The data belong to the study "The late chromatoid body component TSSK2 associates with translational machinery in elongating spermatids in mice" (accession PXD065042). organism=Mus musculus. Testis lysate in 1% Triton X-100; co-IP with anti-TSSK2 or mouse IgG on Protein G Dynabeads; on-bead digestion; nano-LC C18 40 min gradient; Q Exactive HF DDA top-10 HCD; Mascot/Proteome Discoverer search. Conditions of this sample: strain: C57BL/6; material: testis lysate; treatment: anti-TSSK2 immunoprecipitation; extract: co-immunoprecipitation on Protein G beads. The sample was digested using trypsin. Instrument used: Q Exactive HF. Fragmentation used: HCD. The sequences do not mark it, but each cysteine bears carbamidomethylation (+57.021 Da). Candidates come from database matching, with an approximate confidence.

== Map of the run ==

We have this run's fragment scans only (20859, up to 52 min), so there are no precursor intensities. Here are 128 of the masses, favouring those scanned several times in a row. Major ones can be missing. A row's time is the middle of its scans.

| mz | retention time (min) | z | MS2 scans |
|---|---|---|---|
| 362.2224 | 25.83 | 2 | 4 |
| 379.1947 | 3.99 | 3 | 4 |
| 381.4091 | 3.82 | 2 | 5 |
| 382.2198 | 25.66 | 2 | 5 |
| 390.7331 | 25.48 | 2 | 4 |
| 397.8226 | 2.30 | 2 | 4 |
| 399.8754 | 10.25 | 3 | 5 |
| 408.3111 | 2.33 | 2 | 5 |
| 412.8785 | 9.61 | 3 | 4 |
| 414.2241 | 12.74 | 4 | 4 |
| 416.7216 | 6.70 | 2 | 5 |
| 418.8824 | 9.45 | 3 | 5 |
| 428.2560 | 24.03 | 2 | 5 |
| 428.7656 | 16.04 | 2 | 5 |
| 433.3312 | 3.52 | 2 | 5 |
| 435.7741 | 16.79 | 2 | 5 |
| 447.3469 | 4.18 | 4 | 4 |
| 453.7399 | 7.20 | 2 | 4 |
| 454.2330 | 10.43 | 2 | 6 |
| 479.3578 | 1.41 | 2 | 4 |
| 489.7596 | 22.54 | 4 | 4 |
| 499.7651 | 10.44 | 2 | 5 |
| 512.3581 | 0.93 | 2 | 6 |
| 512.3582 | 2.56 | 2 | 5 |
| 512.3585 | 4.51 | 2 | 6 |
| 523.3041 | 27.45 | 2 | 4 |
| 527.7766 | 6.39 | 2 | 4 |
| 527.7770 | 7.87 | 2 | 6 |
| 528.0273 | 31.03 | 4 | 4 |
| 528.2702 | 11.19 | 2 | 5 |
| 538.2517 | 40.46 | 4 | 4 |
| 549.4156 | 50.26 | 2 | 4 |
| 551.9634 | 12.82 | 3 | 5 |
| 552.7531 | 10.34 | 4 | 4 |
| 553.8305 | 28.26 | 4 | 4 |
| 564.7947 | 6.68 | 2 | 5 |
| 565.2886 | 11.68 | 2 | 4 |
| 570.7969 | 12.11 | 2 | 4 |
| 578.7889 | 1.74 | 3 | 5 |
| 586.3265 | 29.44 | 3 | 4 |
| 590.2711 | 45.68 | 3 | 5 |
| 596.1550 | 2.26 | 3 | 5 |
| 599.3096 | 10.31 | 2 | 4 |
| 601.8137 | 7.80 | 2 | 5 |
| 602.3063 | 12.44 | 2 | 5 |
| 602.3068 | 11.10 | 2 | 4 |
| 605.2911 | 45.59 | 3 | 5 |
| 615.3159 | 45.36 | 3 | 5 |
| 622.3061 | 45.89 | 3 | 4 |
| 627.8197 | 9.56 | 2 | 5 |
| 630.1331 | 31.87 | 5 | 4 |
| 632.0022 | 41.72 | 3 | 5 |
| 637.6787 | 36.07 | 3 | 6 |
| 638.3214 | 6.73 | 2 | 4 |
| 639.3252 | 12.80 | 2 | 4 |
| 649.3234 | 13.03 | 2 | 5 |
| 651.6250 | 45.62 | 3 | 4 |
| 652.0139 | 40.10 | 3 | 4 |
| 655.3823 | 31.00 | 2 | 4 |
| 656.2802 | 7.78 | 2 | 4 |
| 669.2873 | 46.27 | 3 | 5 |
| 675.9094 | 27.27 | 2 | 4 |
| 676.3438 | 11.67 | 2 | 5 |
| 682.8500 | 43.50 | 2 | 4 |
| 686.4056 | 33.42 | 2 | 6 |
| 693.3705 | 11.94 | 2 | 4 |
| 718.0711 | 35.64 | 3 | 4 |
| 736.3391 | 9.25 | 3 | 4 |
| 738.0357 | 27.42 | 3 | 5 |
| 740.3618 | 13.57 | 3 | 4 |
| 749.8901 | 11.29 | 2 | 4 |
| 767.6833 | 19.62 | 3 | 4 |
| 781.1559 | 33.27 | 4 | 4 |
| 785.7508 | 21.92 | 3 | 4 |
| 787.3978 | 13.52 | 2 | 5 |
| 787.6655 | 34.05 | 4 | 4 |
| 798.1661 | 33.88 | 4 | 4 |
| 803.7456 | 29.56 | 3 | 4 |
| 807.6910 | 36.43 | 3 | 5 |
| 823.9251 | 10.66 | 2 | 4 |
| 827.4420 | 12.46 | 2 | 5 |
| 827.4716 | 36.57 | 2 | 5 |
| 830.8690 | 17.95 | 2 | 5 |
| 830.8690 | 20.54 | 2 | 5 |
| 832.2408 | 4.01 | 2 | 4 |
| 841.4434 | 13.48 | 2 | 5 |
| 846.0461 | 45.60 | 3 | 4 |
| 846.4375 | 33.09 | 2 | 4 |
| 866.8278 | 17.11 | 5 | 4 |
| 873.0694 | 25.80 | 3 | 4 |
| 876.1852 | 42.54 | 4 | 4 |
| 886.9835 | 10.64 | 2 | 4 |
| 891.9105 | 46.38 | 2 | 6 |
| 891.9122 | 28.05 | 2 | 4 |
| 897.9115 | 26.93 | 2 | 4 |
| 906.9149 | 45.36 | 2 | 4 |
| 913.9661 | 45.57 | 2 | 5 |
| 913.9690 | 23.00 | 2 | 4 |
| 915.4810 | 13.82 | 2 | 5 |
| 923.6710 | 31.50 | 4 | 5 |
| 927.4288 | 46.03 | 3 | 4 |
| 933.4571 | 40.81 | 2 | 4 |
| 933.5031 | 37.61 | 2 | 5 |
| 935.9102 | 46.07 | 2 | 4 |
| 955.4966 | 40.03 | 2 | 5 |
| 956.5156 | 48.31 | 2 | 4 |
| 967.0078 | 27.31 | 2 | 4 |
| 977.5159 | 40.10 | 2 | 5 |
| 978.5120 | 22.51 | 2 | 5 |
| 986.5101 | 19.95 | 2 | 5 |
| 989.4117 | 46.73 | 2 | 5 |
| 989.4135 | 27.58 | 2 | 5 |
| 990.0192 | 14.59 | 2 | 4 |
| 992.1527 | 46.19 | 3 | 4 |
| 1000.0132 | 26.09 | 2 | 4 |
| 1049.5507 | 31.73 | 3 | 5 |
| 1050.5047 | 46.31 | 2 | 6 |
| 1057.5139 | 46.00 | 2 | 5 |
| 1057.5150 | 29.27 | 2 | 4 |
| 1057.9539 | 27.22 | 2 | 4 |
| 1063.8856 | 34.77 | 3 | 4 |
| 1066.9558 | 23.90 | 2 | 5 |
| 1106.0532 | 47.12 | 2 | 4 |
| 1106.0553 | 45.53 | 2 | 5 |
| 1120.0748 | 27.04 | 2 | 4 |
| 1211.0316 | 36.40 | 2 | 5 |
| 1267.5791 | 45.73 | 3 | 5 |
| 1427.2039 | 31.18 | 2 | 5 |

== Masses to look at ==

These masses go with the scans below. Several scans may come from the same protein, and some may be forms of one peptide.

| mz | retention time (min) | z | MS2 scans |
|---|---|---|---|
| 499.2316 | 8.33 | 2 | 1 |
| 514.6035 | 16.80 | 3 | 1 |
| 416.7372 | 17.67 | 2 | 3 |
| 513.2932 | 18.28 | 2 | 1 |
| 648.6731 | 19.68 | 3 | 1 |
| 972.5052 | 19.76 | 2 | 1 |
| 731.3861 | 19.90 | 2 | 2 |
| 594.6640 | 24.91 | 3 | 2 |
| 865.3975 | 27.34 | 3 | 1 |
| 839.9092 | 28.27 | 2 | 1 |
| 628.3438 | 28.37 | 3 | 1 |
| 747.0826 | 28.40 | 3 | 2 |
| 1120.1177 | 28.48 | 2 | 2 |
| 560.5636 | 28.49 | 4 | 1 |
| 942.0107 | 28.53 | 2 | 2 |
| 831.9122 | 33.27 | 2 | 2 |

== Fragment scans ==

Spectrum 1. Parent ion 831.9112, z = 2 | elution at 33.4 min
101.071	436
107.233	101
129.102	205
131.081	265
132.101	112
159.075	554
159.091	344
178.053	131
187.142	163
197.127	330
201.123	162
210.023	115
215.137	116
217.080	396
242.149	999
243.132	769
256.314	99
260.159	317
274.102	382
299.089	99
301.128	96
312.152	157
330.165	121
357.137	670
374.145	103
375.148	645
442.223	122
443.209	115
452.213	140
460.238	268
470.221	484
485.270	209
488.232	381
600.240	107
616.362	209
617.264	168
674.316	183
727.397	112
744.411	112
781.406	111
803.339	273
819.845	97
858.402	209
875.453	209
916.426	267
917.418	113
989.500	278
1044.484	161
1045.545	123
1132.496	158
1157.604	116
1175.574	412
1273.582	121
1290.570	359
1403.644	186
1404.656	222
Peak labels: y2-H2O+ (242.149) | y2-NH3+ (243.132) | b4-H2O+ (357.137) | b4+ (375.148) | b2+ (159.075) | b5-H2O+ (470.221) | Q immonium (101.071) | y9+ (1175.574) | internal DT (217.080) | b3+ (274.102) | b5+ (488.232) | b11+ (1290.570) | W immonium (159.091) | internal TL-H2O (197.127) | y2+ (260.159) | y8+ (989.500) | a5+ (460.238) | a2+ (131.081) | b12+ M+1 (1404.656) | internal QKDL (485.270) | y5+ (616.362) | y7+ (875.453) | b12+ (1403.644) | b6+ (674.316) | internal TL-CO (187.142) | internal DTL-H2O (312.152) | internal DTL (330.165) | internal TL (215.137) | y6-NH3+ (727.397) | y1+ (132.101) | internal NMQ (374.145) | internal WN (301.128)
Top candidate: SADTLWNMQKDLQL (0.99)
Protein: L-lactate dehydrogenase C chain (Ldhc, P00342)

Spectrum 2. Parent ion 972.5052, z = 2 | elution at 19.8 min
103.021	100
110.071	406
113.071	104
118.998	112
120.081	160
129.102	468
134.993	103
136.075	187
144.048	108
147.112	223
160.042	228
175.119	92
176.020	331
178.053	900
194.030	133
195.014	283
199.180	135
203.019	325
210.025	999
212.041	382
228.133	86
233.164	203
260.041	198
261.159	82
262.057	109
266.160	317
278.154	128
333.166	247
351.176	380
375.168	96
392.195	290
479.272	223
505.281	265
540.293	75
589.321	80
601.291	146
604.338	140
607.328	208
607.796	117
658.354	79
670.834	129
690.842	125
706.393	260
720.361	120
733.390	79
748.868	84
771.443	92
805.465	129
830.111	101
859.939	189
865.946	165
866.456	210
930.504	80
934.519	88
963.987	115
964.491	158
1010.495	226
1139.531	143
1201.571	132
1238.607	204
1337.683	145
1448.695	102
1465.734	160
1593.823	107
Peak labels: y1-H2O+ (129.102) | H immonium (110.071) | b3+ (351.176) | internal HK (266.160) | y3+ (392.195) | y4+ (505.281) | b6+ (706.393) | b3-H2O+ (333.166) | y9+ (1010.495) | y1+ (147.112) | b4+ (479.272) | b5+ (607.328) | y11+ (1238.607) | Y immonium (136.075) | y15++ (865.946) | y13+ (1465.734) | prec-NH3++ M+1 (964.491) | y12+ (1337.683) | y10+ (1139.531) | y5+ (604.338) | b12++ (670.834) | b7+ (805.465) | y2+ (278.154) | b13++ (720.361) | prec-NH3++ (963.987) | y14+ (1593.823) | y13-NH3+ (1448.695) | y3-NH3+ (375.168) | b8+ (934.519) | internal QV (228.133) | b5-H2O+ (589.321) | y6+ (733.390)
Top candidate: NVHKQVVEGGYEVLNMK (0.99)
Protein: L-lactate dehydrogenase C chain (Ldhc, P00342)

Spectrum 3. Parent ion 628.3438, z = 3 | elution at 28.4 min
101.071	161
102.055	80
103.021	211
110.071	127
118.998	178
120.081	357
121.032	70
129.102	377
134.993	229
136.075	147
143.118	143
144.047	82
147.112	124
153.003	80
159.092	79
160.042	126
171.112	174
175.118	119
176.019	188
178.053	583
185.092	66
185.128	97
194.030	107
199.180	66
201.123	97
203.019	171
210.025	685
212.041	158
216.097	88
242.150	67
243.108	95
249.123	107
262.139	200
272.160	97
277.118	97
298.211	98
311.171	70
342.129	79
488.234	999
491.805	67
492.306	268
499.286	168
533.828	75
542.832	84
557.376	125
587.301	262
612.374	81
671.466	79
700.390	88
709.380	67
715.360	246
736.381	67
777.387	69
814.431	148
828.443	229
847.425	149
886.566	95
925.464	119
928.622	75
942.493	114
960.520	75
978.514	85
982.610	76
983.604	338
Peak labels: y4+ (488.234) | y1-H2O+ (129.102) | b5+ (587.301) | b6+ (715.360) | b7+ (828.443) | y2+ (262.139) | internal KEQL (499.286) | Q immonium (101.071) | y7+ (814.431) | y1+ (147.112) | y8-NH3+ (925.464) | y8+ (942.493) | y6+ (700.390) | a1+ (102.055) | internal PED (342.129)
Top candidate: (+42.01)-STVKEQLIQNLVPEDK (0.99)
Protein: L-lactate dehydrogenase C chain (Ldhc, P00342)

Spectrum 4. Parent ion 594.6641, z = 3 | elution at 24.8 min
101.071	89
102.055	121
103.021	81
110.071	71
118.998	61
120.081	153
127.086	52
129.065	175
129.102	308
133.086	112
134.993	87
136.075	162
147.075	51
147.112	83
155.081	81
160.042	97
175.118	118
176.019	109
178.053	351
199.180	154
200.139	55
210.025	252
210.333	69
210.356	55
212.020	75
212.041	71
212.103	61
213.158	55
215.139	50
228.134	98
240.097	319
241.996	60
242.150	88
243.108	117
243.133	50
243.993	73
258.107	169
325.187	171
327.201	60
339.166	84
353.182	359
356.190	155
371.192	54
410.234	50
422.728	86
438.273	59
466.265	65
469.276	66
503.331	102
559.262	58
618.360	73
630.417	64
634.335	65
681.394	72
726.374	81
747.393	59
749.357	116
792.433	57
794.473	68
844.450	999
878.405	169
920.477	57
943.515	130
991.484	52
Peak labels: y7+ (844.450) | b3-H2O+ (353.182) | b2-H2O+ (240.097) | b2+ (258.107) | internal IQN (356.190) | y8+ (943.515) | a1+ (102.055) | y1+ (175.118) | y4+ (503.331) | Q immonium (101.071) | y7++ (422.728) | b6+ (726.374) | y5+ (618.360) | internal LIQN (469.276) | b4-H2O+ (466.265) | internal NLV (327.201) | y6+ (747.393) | b3+ (371.192)
Top candidate: EQLIQNLVPEDKLSR (0.99)
Protein: L-lactate dehydrogenase C chain (Ldhc, P00342)

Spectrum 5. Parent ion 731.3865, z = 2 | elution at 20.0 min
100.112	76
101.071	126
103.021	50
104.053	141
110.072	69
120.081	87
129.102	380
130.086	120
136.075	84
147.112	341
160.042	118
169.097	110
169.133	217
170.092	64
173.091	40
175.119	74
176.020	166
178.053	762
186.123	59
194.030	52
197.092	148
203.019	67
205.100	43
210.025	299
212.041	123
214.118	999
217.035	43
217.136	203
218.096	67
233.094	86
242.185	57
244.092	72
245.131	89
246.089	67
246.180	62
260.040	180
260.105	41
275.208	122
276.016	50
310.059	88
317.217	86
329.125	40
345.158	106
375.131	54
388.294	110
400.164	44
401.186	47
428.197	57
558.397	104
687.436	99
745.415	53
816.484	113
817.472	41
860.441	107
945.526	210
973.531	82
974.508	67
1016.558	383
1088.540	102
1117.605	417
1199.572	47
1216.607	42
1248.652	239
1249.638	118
Peak labels: b2+ (214.118) | y10+ (1117.605) | y9+ (1016.558) | y1-H2O+ (129.102) | y1+ (147.112) | y11+ (1248.652) | y8+ (945.526) | b2-NH3+ (197.092) | M immonium (104.053) | y2+ (275.208) | y1-NH3+ (130.086) | y7+ (816.484) | y3+ (388.294) | b3+ (345.158) | y5+ (558.397) | y6+ (687.436) | internal MT (233.094) | internal NM-CO (218.096) | internal NM (246.089) | a2+ (186.123) | internal LK (242.185) | b4-H2O+ (428.197) | internal MT-CO (205.100) | internal TA (173.091)
Top candidate: VNMTAEEEGLLKK (0.99)
Protein: L-lactate dehydrogenase C chain (Ldhc, P00342)

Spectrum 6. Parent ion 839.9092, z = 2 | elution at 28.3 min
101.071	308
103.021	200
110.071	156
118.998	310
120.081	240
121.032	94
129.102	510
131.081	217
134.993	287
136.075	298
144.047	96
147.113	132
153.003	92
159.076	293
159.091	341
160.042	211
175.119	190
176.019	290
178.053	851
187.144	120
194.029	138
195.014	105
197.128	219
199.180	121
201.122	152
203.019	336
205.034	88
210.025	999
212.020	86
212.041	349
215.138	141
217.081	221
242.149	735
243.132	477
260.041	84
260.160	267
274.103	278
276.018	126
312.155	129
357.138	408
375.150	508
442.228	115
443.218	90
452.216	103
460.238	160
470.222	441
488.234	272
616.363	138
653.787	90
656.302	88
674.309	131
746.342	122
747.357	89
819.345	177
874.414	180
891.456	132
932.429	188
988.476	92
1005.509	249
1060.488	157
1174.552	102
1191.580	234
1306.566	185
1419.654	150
Relative to scan 1, the neutral mass is about 16.00 Da heavier. The peaks in common include that scan's b2+, b3+, b4+, b5+, b6+, y2+ and y5+. Moved by the same mass: scan 1's b11+ to 1306.566, b12+ to 1419.654, y7+ to 891.456, y8+ to 1005.509, y9+ to 1191.580.
Peak labels: y2-H2O+ (242.149) | b4+ (375.150) | y2-NH3+ (243.132) | b5-H2O+ (470.222) | b4-H2O+ (357.138) | W immonium (159.091) | Q immonium (101.071) | b2+ (159.076) | b3+ (274.103) | b5+ (488.234) | y2+ (260.160) | y8+ (1005.509) | y9+ (1191.580) | a2+ (131.081) | b11+ (1306.566) | a5+ (460.238) | b12+ (1419.654) | y5+ (616.363) | y7+ (891.456) | b6+ (674.309) | y9-NH3+ (1174.552) | y8-NH3+ (988.476) | b11++ (653.787) | b6-H2O+ (656.302)
Top candidate: SADTLWNM(+15.99)QKDLQL (0.99)
Protein: L-lactate dehydrogenase C chain (Ldhc, P00342)

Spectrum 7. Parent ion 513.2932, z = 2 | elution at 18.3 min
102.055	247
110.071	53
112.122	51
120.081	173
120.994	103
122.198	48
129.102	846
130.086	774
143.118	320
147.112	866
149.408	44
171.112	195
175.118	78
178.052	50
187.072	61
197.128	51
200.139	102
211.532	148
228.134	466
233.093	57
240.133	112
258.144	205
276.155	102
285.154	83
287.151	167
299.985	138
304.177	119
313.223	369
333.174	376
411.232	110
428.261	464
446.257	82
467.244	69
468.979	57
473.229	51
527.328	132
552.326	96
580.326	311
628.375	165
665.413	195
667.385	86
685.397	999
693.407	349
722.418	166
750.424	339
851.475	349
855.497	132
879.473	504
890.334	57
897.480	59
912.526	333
Peak labels: y1+ (147.112) | y1-H2O+ (129.102) | y1-NH3+ (130.086) | b7+ (879.473) | y3+ (333.174) | a7+ (851.475) | b5+ (693.407) | b6+ (750.424) | b4+ (580.326) | E immonium (102.055) | y2-H2O+ (258.144) | a5+ (665.413) | F immonium (120.081) | b2-NH3+ (287.151) | y6+ (722.418) | b2+ (304.177) | y2+ (276.155) | a4+ (552.326) | y4+ (446.257) | b3+ (467.244)
Top candidate: FRYLIGEK (0.99)
Protein: L-lactate dehydrogenase C chain (Ldhc, P00342)

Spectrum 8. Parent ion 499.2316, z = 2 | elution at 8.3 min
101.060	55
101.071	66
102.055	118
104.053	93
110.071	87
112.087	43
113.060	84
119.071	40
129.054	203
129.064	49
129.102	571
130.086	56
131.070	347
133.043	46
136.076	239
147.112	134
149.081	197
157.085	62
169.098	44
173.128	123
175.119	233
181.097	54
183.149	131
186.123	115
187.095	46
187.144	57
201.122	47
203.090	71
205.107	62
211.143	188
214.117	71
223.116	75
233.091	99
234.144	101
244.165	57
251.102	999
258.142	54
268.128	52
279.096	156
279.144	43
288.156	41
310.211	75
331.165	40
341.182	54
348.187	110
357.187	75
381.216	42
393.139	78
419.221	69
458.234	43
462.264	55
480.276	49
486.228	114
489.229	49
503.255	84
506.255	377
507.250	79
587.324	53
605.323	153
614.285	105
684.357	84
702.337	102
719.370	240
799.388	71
Peak labels: a2+ (251.102) | y1-H2O+ (129.102) | y5+ (506.255) | y7+ (719.370) | Y immonium (136.076) | b2+ (279.096) | y6+ (605.323) | y1+ (147.112) | y3+ (348.187) | y7-NH3+ (702.337) | y2+ (234.144) | b3+ (393.139) | y4+ (419.221) | y1-NH3+ (130.086) | internal VSA (258.142) | y5-NH3+ (489.229)
Top candidate: DYNVSANSK (0.99)
Protein: L-lactate dehydrogenase C chain (Ldhc, P00342)

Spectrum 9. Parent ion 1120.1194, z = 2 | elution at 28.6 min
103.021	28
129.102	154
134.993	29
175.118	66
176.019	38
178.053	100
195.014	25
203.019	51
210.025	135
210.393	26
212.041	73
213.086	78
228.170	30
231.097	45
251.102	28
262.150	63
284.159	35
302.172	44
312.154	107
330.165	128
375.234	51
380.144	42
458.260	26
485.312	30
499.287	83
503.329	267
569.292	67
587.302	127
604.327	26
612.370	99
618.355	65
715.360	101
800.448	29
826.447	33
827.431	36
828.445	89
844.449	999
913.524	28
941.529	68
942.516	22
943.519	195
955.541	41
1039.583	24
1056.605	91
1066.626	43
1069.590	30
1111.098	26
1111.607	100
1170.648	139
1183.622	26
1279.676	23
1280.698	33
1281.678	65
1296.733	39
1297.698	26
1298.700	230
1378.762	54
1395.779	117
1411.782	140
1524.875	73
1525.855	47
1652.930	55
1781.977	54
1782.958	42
Relative to scan 3, this peptide measures about 356.21 Da heavier. Recurring here: scan 3's b5+, b6+ and b7+. Moved by the same mass: scan 3's y1+ to 503.329 (y4+ here), y2+ to 618.355 (y5+ here), y4+ to 844.449 (y7+ here), y6+ to 1056.605 (y9+ here), y7+ to 1170.648 (y10+ here).
Peak labels: y7+ (844.449) | y4+ (503.329) | y11+ (1298.700) | y8+ (943.519) | y12+ (1411.782) | y10+ (1170.648) | b3+ (330.165) | b5+ (587.302) | b12+ (1395.779) | b3-H2O+ (312.154) | b6+ (715.360) | prec-NH3++ (1111.607) | y9+ (1056.605) | b7+ (828.445) | internal KEQL (499.287) | b2-H2O+ (213.086) | y13+ (1524.875) | b8+ (941.529) | b5-H2O+ (569.292) | y1+ (175.118) | y5+ (618.355) | y11-NH3+ (1281.678) | y2+ (262.150) | y14+ (1652.930) | y15+ (1781.977) | b12-NH3+ (1378.762) | y3+ (375.234) | b2+ (231.097) | a3+ (302.172) | y16++ (955.541) | y7-NH3+ (827.431) | y7-H2O+ (826.447) | y11-H2O+ (1280.698) | b9+ (1069.590) | internal VK (228.170) | a7+ (800.448) | b10+ (1183.622) | b4+ (458.260) | y9-NH3+ (1039.583) | b11-NH3+ (1279.676)
Top candidate: (+42.01)-STVKEQLIQNLVPEDKLSR (0.99)
Protein: L-lactate dehydrogenase C chain (Ldhc, P00342)

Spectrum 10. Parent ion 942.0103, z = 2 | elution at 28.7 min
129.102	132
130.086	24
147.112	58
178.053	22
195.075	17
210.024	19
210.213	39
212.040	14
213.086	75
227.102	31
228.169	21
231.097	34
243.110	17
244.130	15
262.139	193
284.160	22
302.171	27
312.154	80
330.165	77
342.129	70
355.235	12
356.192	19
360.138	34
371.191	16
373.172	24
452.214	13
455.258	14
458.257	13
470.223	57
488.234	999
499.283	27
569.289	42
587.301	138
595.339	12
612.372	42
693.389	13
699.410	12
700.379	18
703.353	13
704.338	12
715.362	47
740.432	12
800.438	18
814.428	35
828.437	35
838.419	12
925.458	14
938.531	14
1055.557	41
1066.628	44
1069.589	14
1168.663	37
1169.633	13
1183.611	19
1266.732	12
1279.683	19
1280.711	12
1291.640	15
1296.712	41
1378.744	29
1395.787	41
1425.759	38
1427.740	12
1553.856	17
The same neutral mass as scan 3, in a different charge state and at about the same time. Shared peaks include scan 3's b5+, b6+, b7+, y1+, y2+, y4+, y6+ and y7+.
Peak labels: y4+ (488.234) | y2+ (262.139) | b5+ (587.301) | y1-H2O+ (129.102) | b3-H2O+ (312.154) | b3+ (330.165) | b2-H2O+ (213.086) | internal PED (342.129) | y1+ (147.112) | y4-H2O+ (470.223) | b6+ (715.362) | b5-H2O+ (569.289) | b12+ (1395.787) | b11+ (1296.712) | y9+ (1055.557) | y12+ (1425.759) | y10+ (1168.663) | b7+ (828.437) | y7+ (814.428) | b2+ (231.097) | internal PE (227.102) | b12-NH3+ (1378.744) | a3+ (302.171) | internal KEQL (499.283) | y1-NH3+ (130.086) | y3-H2O+ (373.172) | internal VK (228.169) | internal IQN (356.192) | b11-NH3+ (1279.683) | b10+ (1183.611) | y6+ (700.379) | internal QN (243.110) | y13+ (1553.856) | internal EQL (371.191) | y2-H2O+ (244.130) | b9+ (1069.589) | internal QNLV (455.258) | y8-NH3+ (925.458) | b4+ (458.257) | internal QLI (355.235)
Top candidate: (+42.01)-STVKEQLIQNLVPEDK (0.99)
Protein: L-lactate dehydrogenase C chain (Ldhc, P00342)

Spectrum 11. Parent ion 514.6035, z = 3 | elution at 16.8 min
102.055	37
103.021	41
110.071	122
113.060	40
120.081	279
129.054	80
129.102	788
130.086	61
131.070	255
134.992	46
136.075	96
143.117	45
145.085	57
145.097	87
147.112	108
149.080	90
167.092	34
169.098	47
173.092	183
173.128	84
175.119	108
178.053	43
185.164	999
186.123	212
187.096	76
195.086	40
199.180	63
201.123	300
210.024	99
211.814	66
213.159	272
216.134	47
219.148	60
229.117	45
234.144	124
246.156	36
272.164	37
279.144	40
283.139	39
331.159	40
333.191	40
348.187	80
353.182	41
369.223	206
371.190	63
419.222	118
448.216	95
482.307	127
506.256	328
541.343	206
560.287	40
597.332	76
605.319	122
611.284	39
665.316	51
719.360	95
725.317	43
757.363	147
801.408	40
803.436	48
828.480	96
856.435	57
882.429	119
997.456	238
Compared with scan 8, the neutral mass is about 544.34 Da heavier. Shared peaks include that scan's y1+, y2+, y3+, y4+, y5+, y6+ and y7+.
Peak labels: a2+ (185.164) | y1-H2O+ (129.102) | y5+ (506.256) | F immonium (120.081) | b2+ (213.159) | y9+ (997.456) | internal GK (186.123) | y2+ (234.144) | y6+ (605.319) | y8+ (882.429) | y4+ (419.222) | y1+ (147.112) | Y immonium (136.075) | internal FGKD (448.216) | y7+ (719.360) | y3+ (348.187) | y1-NH3+ (130.086) | y12++ (665.316) | y2-H2O+ (216.134) | y3-NH3+ (331.159) | internal FGK (333.191)
Top candidate: IVFGKDYNVSANSK (0.99)
Protein: L-lactate dehydrogenase C chain (Ldhc, P00342)

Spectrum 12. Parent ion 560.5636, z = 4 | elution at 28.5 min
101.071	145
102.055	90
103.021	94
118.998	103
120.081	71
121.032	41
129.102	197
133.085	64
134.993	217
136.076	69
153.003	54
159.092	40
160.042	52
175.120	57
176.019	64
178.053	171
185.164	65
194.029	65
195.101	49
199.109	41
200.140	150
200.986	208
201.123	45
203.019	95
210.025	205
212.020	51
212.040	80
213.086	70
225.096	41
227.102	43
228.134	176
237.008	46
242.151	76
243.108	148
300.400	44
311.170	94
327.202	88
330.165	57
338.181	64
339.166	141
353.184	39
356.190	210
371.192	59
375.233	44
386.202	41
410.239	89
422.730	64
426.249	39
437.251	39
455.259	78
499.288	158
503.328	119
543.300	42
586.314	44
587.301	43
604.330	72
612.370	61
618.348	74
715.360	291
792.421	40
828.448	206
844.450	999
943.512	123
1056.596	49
Same neutral mass as scan 9, in a different charge state and at about the same time. The peaks in common include that scan's b7+, y1+, y3+, y4+, y5+, y7+, y8+ and y9+.
Peak labels: y7+ (844.450) | b6+ (715.360) | internal IQN (356.190) | b7+ (828.448) | internal KEQL (499.288) | Q immonium (101.071) | y8+ (943.512) | y4+ (503.328) | a1+ (102.055) | internal NLV (327.202) | internal QNLV (455.259) | y5+ (618.348) | b2-H2O+ (213.086) | y7++ (422.730) | internal EQL (371.192) | b3+ (330.165) | y1+ (175.120) | y9+ (1056.596) | y3+ (375.233) | b5+ (587.301) | internal KEQ (386.202)
Top candidate: (+42.01)-STVKEQLIQNLVPEDKLSR (0.99)
Protein: L-lactate dehydrogenase C chain (Ldhc, P00342)

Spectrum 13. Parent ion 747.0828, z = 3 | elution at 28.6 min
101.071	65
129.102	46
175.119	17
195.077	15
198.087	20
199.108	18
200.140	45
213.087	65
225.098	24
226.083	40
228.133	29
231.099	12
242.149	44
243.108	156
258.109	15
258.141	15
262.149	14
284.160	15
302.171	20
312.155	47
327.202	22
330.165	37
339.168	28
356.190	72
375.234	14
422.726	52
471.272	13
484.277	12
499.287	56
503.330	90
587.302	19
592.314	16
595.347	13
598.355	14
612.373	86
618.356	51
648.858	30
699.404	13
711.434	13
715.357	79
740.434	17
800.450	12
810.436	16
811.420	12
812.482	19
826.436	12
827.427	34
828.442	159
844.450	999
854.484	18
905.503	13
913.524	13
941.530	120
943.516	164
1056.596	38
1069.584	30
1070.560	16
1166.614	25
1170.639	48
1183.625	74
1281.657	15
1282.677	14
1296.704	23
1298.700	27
The same neutral mass as scan 12, at another charge and at about the same time. Shared peaks include that scan's y1+, y3+, y4+, y5+, y7+, y7++, y8+ and y9+.
Peak labels: y7+ (844.450) | y8+ (943.516) | b7+ (828.442) | internal QN (243.108) | b8+ (941.530) | y4+ (503.330) | b6+ (715.357) | b10+ (1183.625) | internal IQN (356.190) | Q immonium (101.071) | b2-H2O+ (213.087) | internal KEQL (499.287) | y7++ (422.726) | y5+ (618.356) | y10+ (1170.639) | b3-H2O+ (312.155) | internal NL-CO (200.140) | internal QL (242.149) | y9+ (1056.596) | b3+ (330.165) | y7-NH3+ (827.427) | b9+ (1069.584) | b11++ (648.858) | internal NL (228.133) | y11+ (1298.700) | b10-NH3+ (1166.614) | b11+ (1296.704) | internal NLV (327.202) | a3+ (302.171) | b5+ (587.302) | y1+ (175.119) | b10++ (592.314) | b7-H2O+ (810.436) | y11-NH3+ (1281.657) | internal EQ (258.109) | y3+ (375.234) | y2+ (262.149) | b8++ (471.272) | internal EQLI (484.277) | y7-H2O+ (826.436) | a7+ (800.450) | b7-NH3+ (811.420) | b2+ (231.099)
Top candidate: (+42.01)-STVKEQLIQNLVPEDKLSR (0.99)
Protein: L-lactate dehydrogenase C chain (Ldhc, P00342)

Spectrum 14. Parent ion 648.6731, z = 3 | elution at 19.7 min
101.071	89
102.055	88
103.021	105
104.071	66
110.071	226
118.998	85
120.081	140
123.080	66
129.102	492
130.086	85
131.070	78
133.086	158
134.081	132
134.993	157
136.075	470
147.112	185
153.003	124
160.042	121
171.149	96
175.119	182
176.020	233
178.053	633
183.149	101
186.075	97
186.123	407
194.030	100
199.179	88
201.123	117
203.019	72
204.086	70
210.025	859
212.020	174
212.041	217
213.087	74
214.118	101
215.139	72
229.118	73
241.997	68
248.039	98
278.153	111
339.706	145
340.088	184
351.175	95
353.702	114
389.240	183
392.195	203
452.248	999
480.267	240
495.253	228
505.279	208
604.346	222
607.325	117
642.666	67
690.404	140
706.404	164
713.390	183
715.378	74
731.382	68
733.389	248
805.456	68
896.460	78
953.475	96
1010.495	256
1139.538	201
Same neutral mass as scan 2, in a different charge state and at about the same time. Recurring here: scan 2's y1+, y2+, y3+, y4+, y5+, y6+, y9+ and y10+.
Peak labels: y1-H2O+ (129.102) | Y immonium (136.075) | a2+ (186.123) | y9+ (1010.495) | y6+ (733.389) | H immonium (110.071) | y5+ (604.346) | y4+ (505.279) | y3+ (392.195) | y10+ (1139.538) | y1+ (147.112) | b6+ (706.404) | b5+ (607.325) | b6++ (353.702) | y2+ (278.153) | b2+ (214.118) | y8+ (953.475) | b3+ (351.175) | Q immonium (101.071) | E immonium (102.055) | y1-NH3+ (130.086) | y7+ (896.460) | y6-H2O+ (715.378) | prec-H2O+++ (642.666)
Top candidate: NVHKQVVEGGYEVLNMK (0.99)
Protein: L-lactate dehydrogenase C chain (Ldhc, P00342)

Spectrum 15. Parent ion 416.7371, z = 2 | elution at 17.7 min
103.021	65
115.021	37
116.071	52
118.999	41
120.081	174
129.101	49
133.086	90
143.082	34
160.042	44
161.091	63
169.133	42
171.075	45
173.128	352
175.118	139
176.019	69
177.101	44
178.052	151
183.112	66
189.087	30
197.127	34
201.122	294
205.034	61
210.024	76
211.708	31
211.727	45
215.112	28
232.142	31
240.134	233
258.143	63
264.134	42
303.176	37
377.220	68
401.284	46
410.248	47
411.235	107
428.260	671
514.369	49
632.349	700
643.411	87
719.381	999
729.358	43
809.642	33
Peak labels: y7+ (719.381) | y6+ (632.349) | y4+ (428.260) | a2+ (173.128) | b2+ (201.122) | b3-H2O+ (240.134) | F immonium (120.081) | y1+ (175.118) | y4-NH3+ (411.235) | b2-H2O+ (183.112) | b3+ (258.143) | y4-H2O+ (410.248) | internal PV-CO (169.133) | internal PV (197.127) | y2+ (232.142) | y2-NH3+ (215.112)
Top candidate: ISGFPVGR (0.99)
Protein: L-lactate dehydrogenase C chain (Ldhc, P00342)

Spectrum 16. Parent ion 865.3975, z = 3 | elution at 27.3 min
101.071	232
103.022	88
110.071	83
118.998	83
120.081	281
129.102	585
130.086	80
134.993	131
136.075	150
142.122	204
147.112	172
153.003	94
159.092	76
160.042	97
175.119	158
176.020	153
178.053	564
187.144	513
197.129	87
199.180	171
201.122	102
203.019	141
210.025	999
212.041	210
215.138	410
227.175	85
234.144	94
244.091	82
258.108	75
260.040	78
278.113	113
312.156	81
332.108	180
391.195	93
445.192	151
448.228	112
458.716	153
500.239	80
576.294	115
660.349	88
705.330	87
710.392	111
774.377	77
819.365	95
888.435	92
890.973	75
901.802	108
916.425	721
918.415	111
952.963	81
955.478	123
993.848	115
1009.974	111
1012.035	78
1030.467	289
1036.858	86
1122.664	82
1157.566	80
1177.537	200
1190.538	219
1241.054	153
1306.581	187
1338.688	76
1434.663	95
Peak labels: y7+ (916.425) | a2+ (187.144) | b2+ (215.138) | y8+ (1030.467) | F immonium (120.081) | Q immonium (101.071) | y19++ (1190.538) | y9+ (1177.537) | y10+ (1306.581) | internal TDD (332.108) | y1+ (175.119) | y7++ (458.716) | y20++ (1241.054) | b4+ (445.192) | y4+ (576.294) | y3+ (448.228) | y6+ (819.365) | y11+ (1434.663) | y14++ (888.435) | y5+ (705.330) | b2-H2O+ (197.129) | internal DQ (244.091) | b3-H2O+ (312.156) | y12++ (774.377) | W immonium (159.092) | internal EQ (258.108)
Top candidate: ITDDMDQVELKEFNPNEQSWR (0.99)
Protein: DnaJ homolog subfamily A member 4 (Dnaja4, Q9JMC3)

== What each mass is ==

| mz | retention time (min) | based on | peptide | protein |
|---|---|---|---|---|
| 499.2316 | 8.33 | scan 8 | DYNVSANSK | Ldhc |
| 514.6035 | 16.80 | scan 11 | IVFGKDYNVSANSK | Ldhc |
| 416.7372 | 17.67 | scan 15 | ISGFPVGR | Ldhc |
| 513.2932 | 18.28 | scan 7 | FRYLIGEK | Ldhc |
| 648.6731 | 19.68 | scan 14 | NVHKQVVEGGYEVLNMK | Ldhc |
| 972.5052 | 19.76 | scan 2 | NVHKQVVEGGYEVLNMK | Ldhc |
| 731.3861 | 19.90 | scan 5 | VNMTAEEEGLLKK | Ldhc |
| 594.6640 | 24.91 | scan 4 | EQLIQNLVPEDKLSR | Ldhc |
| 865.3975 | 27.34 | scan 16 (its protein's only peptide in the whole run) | ITDDMDQVELKEFNPNEQSWR | Dnaja4 (rests on one peptide) |
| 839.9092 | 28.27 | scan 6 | SADTLWNM(+15.99)QKDLQL | Ldhc |
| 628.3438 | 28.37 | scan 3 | (+42.01)-STVKEQLIQNLVPEDK | Ldhc |
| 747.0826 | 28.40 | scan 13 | (+42.01)-STVKEQLIQNLVPEDKLSR | Ldhc |
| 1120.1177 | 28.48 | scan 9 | (+42.01)-STVKEQLIQNLVPEDKLSR | Ldhc |
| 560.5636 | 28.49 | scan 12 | (+42.01)-STVKEQLIQNLVPEDKLSR | Ldhc |
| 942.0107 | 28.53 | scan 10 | (+42.01)-STVKEQLIQNLVPEDK | Ldhc |
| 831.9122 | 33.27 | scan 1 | SADTLWNMQKDLQL | Ldhc |

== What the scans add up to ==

- Scans 1, 2, 3, 4, 5, 6, 7, 8, 9, 10, 11, 12, 13, 14 and 15: 10 peptides of L-lactate dehydrogenase C chain (Ldhc, P00342). These scans cover residues 2-20, 77-90, 150-157, 170-177, 229-245 and 306-332 of its 332 residues.